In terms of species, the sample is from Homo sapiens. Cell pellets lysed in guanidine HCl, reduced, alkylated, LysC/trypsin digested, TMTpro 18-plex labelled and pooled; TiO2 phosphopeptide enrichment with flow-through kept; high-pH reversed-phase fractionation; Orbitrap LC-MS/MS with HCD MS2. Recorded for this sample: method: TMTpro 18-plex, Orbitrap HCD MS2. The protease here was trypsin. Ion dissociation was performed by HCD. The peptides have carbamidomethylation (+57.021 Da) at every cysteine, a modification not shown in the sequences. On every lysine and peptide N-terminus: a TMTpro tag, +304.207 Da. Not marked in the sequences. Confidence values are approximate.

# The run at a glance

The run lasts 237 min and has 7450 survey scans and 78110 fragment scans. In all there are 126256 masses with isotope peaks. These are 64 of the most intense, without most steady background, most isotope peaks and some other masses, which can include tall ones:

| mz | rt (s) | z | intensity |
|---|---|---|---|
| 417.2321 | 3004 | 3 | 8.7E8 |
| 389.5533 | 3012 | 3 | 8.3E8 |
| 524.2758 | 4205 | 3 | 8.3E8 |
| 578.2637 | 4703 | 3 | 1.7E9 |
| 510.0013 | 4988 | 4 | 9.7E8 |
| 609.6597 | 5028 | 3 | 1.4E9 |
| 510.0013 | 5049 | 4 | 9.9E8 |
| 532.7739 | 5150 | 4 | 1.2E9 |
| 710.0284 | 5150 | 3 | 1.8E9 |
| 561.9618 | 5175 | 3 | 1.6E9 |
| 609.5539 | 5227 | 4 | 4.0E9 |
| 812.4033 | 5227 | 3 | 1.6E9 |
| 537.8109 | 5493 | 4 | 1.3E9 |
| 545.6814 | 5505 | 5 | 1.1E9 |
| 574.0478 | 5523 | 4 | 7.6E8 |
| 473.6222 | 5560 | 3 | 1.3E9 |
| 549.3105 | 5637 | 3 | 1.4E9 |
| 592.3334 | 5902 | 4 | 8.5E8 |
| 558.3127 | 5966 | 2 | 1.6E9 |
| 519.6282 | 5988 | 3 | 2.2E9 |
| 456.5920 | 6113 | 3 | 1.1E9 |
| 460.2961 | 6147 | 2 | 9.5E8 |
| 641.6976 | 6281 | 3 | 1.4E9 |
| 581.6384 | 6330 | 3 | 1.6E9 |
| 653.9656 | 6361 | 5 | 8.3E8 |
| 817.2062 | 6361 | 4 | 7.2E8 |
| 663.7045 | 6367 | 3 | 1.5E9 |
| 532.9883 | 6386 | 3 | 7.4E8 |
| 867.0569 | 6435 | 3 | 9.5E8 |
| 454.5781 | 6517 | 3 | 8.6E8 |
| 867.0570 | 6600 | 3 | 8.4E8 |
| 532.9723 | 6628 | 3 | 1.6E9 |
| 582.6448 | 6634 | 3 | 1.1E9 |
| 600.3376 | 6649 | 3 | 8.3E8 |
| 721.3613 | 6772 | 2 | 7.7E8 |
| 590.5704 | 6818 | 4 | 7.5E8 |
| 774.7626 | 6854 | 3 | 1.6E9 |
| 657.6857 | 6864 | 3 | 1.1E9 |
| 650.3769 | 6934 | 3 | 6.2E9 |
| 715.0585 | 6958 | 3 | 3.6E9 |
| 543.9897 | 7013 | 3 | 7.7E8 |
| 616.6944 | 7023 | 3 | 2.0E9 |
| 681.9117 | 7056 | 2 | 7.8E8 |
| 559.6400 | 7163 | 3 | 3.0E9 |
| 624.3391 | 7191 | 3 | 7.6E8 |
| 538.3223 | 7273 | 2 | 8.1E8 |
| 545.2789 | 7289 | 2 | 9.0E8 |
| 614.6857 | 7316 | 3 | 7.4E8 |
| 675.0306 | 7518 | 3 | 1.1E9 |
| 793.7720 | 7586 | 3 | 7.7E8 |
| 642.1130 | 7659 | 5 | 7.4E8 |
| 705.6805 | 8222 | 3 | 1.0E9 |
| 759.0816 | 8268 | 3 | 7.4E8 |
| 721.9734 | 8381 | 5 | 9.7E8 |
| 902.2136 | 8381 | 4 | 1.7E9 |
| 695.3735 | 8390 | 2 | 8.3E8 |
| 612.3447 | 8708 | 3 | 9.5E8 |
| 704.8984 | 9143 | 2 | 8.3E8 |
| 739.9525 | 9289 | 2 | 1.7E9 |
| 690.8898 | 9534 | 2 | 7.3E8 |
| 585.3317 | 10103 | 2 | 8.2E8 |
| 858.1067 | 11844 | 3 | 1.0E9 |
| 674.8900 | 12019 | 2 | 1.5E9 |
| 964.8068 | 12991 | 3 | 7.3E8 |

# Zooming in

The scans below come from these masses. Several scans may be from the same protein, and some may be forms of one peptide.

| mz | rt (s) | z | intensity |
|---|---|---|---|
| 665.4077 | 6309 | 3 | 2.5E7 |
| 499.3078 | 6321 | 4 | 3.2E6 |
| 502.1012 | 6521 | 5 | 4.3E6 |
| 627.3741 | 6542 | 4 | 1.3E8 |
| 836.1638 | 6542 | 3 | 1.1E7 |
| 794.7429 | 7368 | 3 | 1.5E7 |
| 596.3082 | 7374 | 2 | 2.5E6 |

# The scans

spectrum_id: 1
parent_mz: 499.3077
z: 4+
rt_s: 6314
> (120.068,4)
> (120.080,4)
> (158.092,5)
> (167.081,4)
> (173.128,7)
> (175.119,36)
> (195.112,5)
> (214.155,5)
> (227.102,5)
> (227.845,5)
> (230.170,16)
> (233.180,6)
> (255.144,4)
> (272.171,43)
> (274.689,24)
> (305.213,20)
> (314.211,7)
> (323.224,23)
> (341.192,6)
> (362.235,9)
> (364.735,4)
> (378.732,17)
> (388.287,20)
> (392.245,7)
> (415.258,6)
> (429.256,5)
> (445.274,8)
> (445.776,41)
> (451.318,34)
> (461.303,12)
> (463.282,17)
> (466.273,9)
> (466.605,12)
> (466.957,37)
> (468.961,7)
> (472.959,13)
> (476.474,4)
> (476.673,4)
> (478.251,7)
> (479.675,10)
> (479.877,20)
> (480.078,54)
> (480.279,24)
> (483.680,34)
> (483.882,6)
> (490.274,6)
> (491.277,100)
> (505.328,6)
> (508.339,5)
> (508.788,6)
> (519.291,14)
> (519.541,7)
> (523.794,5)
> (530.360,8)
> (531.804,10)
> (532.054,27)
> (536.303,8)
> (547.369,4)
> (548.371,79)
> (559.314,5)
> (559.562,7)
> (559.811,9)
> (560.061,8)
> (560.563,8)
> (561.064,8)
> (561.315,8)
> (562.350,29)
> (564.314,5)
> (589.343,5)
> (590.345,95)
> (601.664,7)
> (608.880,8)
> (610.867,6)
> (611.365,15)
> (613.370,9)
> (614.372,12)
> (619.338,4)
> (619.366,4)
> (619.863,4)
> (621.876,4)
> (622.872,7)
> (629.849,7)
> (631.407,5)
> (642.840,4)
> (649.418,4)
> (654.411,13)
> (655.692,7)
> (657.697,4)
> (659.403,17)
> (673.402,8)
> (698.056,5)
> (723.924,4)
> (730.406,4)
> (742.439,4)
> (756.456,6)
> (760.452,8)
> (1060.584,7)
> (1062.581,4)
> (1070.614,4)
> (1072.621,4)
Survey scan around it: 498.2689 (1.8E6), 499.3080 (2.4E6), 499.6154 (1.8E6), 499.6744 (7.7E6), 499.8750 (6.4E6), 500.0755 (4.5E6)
Peak labels: y1+ +K (451.32) | y2+ +P (548.37) | y2++ (274.69) | y3+ +T (649.42) | y6++ +PKE (654.41) | y7+++ +P (468.96) | b1+ +G (362.24) | b2+ +E (491.28) | b3+ +V (590.35) | b6++ +PPK (608.88) | b7++ +E (673.40) | b8++ +T (723.92) | y2-H2O+ (530.36) | y3-H2O+ (631.41) | y4-H2O+ (760.45) | a2+ (463.28) | a3+ (562.35) | internal-PKE (659.40) | internal-PPKE (756.46) | intact tag (305.21)
Suggested sequence: GEVPPKETPK
Conf.: high, 99%

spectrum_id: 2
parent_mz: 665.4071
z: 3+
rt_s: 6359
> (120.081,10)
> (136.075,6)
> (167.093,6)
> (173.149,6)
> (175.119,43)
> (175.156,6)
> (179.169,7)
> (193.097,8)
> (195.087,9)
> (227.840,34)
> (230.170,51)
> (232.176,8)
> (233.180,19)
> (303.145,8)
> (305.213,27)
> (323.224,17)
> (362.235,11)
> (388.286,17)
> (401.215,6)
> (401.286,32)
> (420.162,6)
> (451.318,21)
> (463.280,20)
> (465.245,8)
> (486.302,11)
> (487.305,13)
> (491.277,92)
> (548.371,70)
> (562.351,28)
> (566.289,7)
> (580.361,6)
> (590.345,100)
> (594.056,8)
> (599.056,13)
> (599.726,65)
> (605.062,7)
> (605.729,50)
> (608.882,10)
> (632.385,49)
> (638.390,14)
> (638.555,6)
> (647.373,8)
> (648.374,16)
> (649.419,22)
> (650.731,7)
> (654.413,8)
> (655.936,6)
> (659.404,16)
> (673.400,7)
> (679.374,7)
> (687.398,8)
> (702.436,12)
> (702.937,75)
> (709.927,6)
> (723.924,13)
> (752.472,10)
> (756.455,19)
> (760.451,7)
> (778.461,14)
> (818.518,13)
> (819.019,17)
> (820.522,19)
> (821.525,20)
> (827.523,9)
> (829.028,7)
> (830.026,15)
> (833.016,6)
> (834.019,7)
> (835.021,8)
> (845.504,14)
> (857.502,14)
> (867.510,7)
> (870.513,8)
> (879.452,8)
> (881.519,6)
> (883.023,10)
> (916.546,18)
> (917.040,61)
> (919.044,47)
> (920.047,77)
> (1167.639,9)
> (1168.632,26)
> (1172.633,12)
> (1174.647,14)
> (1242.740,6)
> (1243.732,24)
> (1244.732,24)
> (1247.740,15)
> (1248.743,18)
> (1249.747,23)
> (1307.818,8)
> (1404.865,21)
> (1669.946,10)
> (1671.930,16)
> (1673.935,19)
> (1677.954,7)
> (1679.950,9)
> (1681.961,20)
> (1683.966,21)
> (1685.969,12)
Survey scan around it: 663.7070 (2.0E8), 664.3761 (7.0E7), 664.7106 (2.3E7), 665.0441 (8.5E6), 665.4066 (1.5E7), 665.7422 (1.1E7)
The same neutral mass as scan 1, at another charge. The peaks in common include scan 1's b3+, b6++, b7++, b8++, y1+, y2+, y3+ and y6++.
Peak labels: y1+ +K (451.32) | y2+ +P (548.37) | y3+ +T (649.42) | y4+ +E (778.46) | y6+ +PK (1307.82) | y6++ (654.41) | y7+ +P (1404.87) | y7++ (702.94) | y8++ +V (752.47) | b1+ +G (362.24) | b2+ +E (491.28) | b3+ +V (590.35) | b4+ +P (687.40) | b6++ +PK (608.88) | b7++ +E (673.40) | b8++ +T (723.92) | y4-H2O+ (760.45) | a2+ (463.28) | a3+ (562.35) | precursor-H2O+++ (659.40) | internal-PPKE (756.46) | internal-PPKET (857.50) | intact tag (305.21)
Suggested sequence: GEVPPKETPK
Conf.: high, 99%

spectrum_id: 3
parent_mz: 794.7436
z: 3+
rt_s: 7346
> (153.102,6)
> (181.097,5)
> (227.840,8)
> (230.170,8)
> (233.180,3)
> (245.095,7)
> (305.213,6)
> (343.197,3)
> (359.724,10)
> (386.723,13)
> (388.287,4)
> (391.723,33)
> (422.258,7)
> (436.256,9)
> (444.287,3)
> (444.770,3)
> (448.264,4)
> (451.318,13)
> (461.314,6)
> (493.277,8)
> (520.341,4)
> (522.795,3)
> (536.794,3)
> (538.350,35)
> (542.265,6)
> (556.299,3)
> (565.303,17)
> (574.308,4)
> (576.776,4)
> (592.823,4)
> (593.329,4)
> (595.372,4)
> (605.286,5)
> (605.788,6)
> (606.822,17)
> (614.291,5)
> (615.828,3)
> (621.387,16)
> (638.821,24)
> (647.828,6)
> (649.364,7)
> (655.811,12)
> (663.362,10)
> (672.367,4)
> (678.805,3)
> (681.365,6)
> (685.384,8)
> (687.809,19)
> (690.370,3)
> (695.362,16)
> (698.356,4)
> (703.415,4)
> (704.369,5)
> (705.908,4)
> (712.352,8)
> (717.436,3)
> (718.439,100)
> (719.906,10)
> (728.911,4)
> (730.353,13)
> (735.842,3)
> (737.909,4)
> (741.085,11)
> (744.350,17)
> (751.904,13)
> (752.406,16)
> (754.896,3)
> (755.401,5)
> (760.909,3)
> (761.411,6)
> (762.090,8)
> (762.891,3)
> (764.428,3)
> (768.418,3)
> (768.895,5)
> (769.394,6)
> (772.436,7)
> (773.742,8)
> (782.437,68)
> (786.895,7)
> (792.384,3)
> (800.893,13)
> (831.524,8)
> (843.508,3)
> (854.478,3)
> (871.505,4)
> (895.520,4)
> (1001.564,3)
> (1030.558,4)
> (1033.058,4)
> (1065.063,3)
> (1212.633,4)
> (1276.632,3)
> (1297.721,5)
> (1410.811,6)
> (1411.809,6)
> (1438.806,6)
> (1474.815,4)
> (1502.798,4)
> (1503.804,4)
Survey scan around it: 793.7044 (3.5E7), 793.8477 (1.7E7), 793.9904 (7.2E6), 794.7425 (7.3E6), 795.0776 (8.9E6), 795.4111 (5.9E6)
Peak labels: y1+ +K (451.32) | y2+ +S (538.35) | y3+ +M[Oxidation] (685.38) | y3++ (343.20) | y4+ +P (782.44) | y4++ (391.72) | y5+ +L (895.52) | y5++ (448.26) | b1+ +R (461.31) | b3+ +QN (703.42) | b6++ +S[Phospho]VN (542.27) | b8++ +SG (614.29) | b9++ +M[Oxidation] (687.81) | b10++ +L (744.35) | b11++ +L (800.89) | y2-H2O+ (520.34) | y3-CH4SO+ (621.39) | y4-CH4SO+ (718.44) | y4-H2O+ (764.43) | y4-CH4SO++ (359.72) | y5-CH4SO+ (831.52) | b4-H3PO4+ (772.44) | b4-H3PO4++ (386.72) | b5-H3PO4+ (871.51) | b5-H3PO4++ (436.26) | b6-H3PO4++ (493.28) | b7-H3PO4++ (536.79) | b7-H2O++ (576.78) | b8-H3PO4++ (565.30) | b8-H2O++ (605.29) | b9-H3PO4+ (1276.63) | b9-H3PO4++ (638.82) | b9-H2O++ (678.81) | b10-H3PO4++ (695.36) | b10-NH3++ (735.84) | b11-H3PO4+ (1502.80) | b11-H3PO4++ (751.90) | b11-NH3++ (792.38) | internal-PM[Oxidation] (245.10) | intact tag (305.21) | b8-H2O++ isotope (605.79) | b11-H3PO4++ isotope (752.41) | b11-H3PO4+ isotope (1503.80)
Suggested sequence: RQNS[Phospho]VNSGM[Oxidation]LLPM[Oxidation]SK
Conf.: high, 99%

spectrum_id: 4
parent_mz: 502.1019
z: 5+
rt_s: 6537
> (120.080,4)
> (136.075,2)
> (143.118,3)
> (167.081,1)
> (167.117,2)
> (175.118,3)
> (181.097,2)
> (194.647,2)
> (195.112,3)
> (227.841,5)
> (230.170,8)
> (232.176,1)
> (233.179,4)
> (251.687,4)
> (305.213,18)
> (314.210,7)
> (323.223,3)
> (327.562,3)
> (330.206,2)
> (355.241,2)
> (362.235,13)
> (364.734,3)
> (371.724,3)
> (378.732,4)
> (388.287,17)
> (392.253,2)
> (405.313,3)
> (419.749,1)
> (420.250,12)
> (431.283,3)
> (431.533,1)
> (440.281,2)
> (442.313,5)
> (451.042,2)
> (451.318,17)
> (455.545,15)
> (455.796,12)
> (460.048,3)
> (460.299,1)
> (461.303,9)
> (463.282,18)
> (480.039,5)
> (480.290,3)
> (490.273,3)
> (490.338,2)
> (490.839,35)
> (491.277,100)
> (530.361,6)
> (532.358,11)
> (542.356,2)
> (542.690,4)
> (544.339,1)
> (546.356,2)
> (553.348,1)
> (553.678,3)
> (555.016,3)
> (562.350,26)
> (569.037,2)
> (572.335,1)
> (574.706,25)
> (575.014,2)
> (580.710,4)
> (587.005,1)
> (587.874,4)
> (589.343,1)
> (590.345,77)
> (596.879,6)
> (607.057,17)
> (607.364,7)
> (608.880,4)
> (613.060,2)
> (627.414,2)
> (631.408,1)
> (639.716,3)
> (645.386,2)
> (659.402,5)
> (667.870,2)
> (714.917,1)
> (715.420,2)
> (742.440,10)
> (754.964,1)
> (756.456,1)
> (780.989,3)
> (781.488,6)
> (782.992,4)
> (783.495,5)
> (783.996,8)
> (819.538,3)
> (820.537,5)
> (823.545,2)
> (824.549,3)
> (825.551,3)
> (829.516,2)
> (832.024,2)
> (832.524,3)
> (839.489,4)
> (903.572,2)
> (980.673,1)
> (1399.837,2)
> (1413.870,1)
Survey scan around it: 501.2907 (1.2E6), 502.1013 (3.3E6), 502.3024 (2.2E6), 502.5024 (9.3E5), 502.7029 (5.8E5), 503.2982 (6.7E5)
Compared with scan 1, the neutral mass is about 512.27 Da heavier. The peaks in common include that scan's b1+, b2+, b3+, b6++ and y1+. Shifted by that mass, divided by the ion's charge: scan 1's y7+++ to 639.72 (y8+++ here).
Peak labels: y1+ +K (451.32) | y2++ +K (442.31) | y3+ +P (980.67) | y3++ (490.84) | y3+++ (327.56) | y6+++ +KET[Phospho] (575.01) | y7+++ +P (607.36) | y8+++ +P (639.72) | b1+ +G (362.24) | b2+ +E (491.28) | b3+ +V (590.35) | b6++ +PPK (608.88) | y4-H3PO4++ (532.36) | y5-H3PO4++ (596.88) | b3-H2O+ (572.34) | b8-H3PO4++ (714.92) | a2+ (463.28) | a3+ (562.35) | internal-PP-CO (167.12) | internal-PP (195.11) | internal-PK (530.36) | internal-PPK (627.41) | internal-PKE (659.40) | internal-PPKE (756.46) | intact tag (305.21) | b8-H3PO4++ isotope (715.42)
Suggested sequence: GEVPPKET[Phospho]PKK
Conf.: high, 99%

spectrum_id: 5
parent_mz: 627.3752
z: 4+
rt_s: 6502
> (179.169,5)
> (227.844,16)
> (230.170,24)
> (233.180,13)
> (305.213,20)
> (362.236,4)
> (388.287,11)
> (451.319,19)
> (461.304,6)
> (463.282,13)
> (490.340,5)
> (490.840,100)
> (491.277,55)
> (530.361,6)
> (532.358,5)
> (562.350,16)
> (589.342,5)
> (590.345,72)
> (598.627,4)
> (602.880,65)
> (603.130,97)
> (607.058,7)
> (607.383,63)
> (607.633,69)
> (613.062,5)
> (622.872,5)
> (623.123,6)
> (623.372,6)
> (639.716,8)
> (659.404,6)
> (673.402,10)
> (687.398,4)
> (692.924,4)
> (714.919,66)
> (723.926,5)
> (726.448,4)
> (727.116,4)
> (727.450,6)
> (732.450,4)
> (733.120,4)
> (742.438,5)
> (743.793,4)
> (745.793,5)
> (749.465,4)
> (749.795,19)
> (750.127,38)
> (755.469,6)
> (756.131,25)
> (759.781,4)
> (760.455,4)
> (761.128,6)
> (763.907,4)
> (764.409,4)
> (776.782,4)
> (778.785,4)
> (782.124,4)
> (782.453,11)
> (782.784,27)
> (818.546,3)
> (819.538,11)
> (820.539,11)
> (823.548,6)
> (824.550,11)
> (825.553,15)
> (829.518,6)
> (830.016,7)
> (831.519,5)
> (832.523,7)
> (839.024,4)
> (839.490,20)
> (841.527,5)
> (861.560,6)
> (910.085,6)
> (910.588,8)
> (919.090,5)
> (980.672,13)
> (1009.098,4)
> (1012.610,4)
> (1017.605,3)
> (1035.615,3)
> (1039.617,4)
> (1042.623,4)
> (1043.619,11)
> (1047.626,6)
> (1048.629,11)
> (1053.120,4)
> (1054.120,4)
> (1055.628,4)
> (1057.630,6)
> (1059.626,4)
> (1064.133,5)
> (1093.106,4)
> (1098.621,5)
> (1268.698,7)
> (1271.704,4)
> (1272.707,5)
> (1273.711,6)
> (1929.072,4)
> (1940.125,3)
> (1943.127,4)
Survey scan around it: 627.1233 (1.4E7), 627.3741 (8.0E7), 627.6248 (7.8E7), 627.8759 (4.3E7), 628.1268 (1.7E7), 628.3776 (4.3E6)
Same neutral mass as scan 4, in a different charge state. The peaks in common include that scan's b1+, b2+, b3+, y1+, y3+, y3++ and y8+++.
Peak labels: y1+ +K (451.32) | y3+ +PK (980.67) | y3++ (490.84) | y8+++ (639.72) | b1+ +G (362.24) | b2+ +E (491.28) | b3+ +V (590.35) | b4+ +P (687.40) | b7++ +PKE (673.40) | b8++ +T[Phospho] (763.91) | y4-H3PO4++ (532.36) | y5-H2O+ (1272.71) | y5-NH3+ (1273.71) | y7-H3PO4++ (861.56) | y8-H3PO4++ (910.09) | b8-H3PO4++ (714.92) | a2+ (463.28) | a3+ (562.35) | a4+ (659.40) | precursor-H3PO4++++ (602.88) | precursor-H2O++++ (622.87) | precursor-NH3++++ (623.12) | intact tag (305.21) | precursor-H3PO4++++ isotope (603.13) | precursor-NH3++++ isotope (623.37) | b8++ isotope (764.41) | y8-H3PO4++ isotope (910.59)
Suggested sequence: GEVPPKET[Phospho]PKK
Conf.: high, 99%

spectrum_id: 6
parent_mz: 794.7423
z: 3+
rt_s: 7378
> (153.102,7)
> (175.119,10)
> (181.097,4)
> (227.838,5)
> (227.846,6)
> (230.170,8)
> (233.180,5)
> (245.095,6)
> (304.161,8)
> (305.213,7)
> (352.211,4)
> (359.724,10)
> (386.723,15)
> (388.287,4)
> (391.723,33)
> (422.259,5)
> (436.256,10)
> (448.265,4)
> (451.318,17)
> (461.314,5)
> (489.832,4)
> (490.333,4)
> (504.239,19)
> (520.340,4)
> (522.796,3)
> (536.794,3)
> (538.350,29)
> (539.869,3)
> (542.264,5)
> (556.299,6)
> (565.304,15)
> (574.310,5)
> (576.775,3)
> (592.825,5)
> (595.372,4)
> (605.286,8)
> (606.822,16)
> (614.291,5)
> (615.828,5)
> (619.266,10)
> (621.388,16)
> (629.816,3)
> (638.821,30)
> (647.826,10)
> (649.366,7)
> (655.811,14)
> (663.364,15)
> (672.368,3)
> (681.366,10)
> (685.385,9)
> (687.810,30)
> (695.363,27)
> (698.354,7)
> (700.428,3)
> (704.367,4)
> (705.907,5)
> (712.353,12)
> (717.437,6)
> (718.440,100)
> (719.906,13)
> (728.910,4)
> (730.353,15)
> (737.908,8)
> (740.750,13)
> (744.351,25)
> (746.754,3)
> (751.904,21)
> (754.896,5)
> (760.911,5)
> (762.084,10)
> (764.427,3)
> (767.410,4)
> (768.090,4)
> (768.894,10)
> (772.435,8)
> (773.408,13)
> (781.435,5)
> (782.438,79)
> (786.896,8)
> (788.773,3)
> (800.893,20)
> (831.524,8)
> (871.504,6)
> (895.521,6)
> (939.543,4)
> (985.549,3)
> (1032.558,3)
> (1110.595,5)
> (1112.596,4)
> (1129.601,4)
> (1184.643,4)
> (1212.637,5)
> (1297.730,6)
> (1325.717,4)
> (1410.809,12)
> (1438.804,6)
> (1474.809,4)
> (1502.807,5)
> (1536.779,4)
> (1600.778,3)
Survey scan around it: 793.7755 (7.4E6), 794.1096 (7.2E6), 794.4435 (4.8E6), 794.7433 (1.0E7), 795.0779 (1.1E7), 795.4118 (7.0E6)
Same precursor as scan 3. Recurring here: that scan's b11++, y1+, y2+, y3+, y4+, y4++, y5+ and y5++.
Peak labels: y1+ +K (451.32) | y2+ +S (538.35) | y3+ +M[Oxidation] (685.39) | y4+ +P (782.44) | y4++ (391.72) | y5+ +L (895.52) | y5++ (448.27) | b1+ +R (461.31) | b3++ +QN (352.21) | b6++ +S[Phospho]VN (542.26) | b8++ +SG (614.29) | b9++ +M[Oxidation] (687.81) | b10++ +L (744.35) | b11+ +L (1600.78) | b11++ (800.89) | y2-H2O+ (520.34) | y3-CH4SO+ (621.39) | y4-CH4SO+ (718.44) | y4-H2O+ (764.43) | y4-CH4SO++ (359.72) | y5-CH4SO+ (831.52) | b4-H3PO4+ (772.44) | b4-H3PO4++ (386.72) | b5-H3PO4+ (871.50) | b5-H3PO4++ (436.26) | b6-H3PO4+ (985.55) | b7-H3PO4++ (536.79) | b7-H2O++ (576.78) | b8-H3PO4+ (1129.60) | b8-H3PO4++ (565.30) | b8-H2O++ (605.29) | b9-H3PO4++ (638.82) | b10-H3PO4++ (695.36) | b11-H3PO4+ (1502.81) | b11-CH4SO+ (1536.78) | b11-H3PO4++ (751.90) | precursor-H3PO4+++ (762.08) | precursor-CH4SO+++ (773.41) | internal-PM[Oxidation] (245.10) | intact tag (305.21)
Suggested sequence: RQNS[Phospho]VNSGM[Oxidation]LLPM[Oxidation]SK
Conf.: high, 99%

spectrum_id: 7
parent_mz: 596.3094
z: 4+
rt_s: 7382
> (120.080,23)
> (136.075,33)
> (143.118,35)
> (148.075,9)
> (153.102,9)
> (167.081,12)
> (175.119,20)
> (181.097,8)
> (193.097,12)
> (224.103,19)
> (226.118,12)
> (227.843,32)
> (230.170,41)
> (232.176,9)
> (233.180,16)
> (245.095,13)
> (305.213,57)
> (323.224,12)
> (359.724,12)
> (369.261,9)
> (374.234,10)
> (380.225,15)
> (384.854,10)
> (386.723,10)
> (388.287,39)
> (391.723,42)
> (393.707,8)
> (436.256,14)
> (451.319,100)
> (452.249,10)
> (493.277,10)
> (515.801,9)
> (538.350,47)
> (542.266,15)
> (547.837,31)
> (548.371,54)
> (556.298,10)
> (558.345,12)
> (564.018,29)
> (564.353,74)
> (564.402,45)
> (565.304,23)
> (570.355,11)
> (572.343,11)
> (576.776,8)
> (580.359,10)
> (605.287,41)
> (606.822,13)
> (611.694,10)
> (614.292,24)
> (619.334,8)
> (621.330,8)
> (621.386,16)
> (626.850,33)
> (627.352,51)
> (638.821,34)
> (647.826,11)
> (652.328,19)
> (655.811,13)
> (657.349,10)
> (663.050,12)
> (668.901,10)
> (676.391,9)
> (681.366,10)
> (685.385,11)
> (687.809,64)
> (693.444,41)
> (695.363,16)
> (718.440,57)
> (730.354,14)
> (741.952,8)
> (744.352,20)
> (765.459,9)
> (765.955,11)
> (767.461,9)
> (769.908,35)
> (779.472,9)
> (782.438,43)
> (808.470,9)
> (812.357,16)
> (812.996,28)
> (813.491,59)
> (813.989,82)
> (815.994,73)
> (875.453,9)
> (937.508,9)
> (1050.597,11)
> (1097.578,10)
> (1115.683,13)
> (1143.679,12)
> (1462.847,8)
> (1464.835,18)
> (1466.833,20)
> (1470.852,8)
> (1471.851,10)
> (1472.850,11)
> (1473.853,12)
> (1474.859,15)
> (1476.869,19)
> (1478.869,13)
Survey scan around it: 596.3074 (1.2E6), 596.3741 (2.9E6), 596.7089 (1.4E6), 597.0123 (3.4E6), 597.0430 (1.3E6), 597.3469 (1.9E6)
The same neutral mass as scan 3, in a different charge state. Shared peaks include that scan's b8++, b9++, b10++, y1+, y2+, y3+, y4+ and y4++.
Peak labels: y1+ +K (451.32) | y2+ +S (538.35) | y3+ +M[Oxidation] (685.39) | y4+ +P (782.44) | y4++ (391.72) | b6++ (542.27) | b8++ +SG (614.29) | b9++ +M[Oxidation] (687.81) | b10++ +L (744.35) | y3-CH4SO+ (621.39) | y4-CH4SO+ (718.44) | y4-CH4SO++ (359.72) | b2-NH3+ (572.34) | b4-H3PO4++ (386.72) | b5-H3PO4++ (436.26) | b6-H3PO4++ (493.28) | b7-H2O++ (576.78) | b8-H3PO4++ (565.30) | b8-H2O++ (605.29) | b9-H3PO4++ (638.82) | b10-H3PO4++ (695.36) | intact tag (305.21)
Suggested sequence: RQNS[Phospho]VNSGM[Oxidation]LLPM[Oxidation]SK
Conf.: high, 99%

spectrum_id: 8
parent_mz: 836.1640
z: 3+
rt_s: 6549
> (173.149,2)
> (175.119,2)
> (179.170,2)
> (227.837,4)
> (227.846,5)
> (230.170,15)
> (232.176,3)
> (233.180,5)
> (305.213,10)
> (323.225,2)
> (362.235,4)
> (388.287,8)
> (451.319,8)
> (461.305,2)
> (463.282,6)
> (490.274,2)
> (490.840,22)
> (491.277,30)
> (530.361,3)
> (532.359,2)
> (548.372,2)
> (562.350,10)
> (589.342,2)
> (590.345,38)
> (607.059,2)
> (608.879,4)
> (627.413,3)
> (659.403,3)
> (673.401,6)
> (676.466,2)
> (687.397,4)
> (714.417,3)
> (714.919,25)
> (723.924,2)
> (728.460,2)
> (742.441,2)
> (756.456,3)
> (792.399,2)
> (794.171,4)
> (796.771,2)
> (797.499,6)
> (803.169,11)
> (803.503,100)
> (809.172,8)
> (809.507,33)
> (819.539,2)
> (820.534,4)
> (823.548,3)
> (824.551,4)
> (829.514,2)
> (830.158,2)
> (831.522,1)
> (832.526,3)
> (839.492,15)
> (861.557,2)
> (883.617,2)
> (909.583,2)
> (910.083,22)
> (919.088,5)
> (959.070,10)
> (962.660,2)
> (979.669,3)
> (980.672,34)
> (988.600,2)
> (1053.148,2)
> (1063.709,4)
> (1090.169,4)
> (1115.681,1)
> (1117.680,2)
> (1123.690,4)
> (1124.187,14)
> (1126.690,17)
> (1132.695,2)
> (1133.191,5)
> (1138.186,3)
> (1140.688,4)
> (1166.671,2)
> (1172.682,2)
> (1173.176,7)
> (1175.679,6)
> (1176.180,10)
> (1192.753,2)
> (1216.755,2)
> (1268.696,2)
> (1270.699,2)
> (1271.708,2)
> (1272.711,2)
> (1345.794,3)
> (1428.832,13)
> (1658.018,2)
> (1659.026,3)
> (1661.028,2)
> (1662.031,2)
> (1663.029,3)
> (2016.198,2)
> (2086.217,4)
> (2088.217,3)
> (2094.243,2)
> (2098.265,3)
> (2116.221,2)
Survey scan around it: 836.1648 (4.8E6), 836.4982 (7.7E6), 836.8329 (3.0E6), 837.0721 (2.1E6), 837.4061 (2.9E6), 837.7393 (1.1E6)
The same neutral mass as scan 5, in a different charge state. Recurring here: scan 5's b1+, b2+, b3+, b4+, b7++, y1+, y3+ and y3++.
Peak labels: y1+ +K (451.32) | y2+ +K (883.62) | y3+ +P (980.67) | y3++ (490.84) | y8++ (959.07) | y9+ +V (2016.20) | b1+ +G (362.24) | b2+ +E (491.28) | b3+ +V (590.35) | b4+ +P (687.40) | b6+ +PK (1216.76) | b6++ (608.88) | b7+ +E (1345.79) | b7++ (673.40) | y3-H2O+ (962.66) | y4-H3PO4+ (1063.71) | y4-H3PO4++ (532.36) | y5-H3PO4+ (1192.75) | y5-H2O+ (1272.71) | y7-H3PO4++ (861.56) | y8-H3PO4++ (910.08) | b8-H3PO4+ (1428.83) | b8-H3PO4++ (714.92) | a2+ (463.28) | a3+ (562.35) | a4+ (659.40) | precursor-H3PO4+++ (803.50) | precursor-H2O+++ (830.16) | internal-PK (530.36) | internal-PPK (627.41) | internal-PPKE (756.46) | intact tag (305.21)
Suggested sequence: GEVPPKET[Phospho]PKK
Conf.: high, 99%

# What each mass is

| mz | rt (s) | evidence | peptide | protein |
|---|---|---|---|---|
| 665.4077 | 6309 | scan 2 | GEVPPKETPK | MARCKSL1 |
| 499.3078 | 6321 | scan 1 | GEVPPKETPK | MARCKSL1 |
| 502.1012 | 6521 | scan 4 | GEVPPKET[Phospho]PKK | MARCKSL1 |
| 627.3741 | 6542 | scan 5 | GEVPPKET[Phospho]PKK | MARCKSL1 |
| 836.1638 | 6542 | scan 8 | GEVPPKET[Phospho]PKK | MARCKSL1 |
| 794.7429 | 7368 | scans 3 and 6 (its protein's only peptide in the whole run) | RQNS[Phospho]VNSGM[Oxidation]LLPM[Oxidation]SK | PHLPP2 (rests on one peptide) |
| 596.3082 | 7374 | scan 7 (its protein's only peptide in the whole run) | RQNS[Phospho]VNSGM[Oxidation]LLPM[Oxidation]SK | PHLPP2 (rests on one peptide) |

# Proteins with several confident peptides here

- Scans 1, 2, 4, 5 and 8: 2 peptides of MARCKS-related protein (MARCKSL1, P49006). These scans cover residues 78-88 of its 195 residues.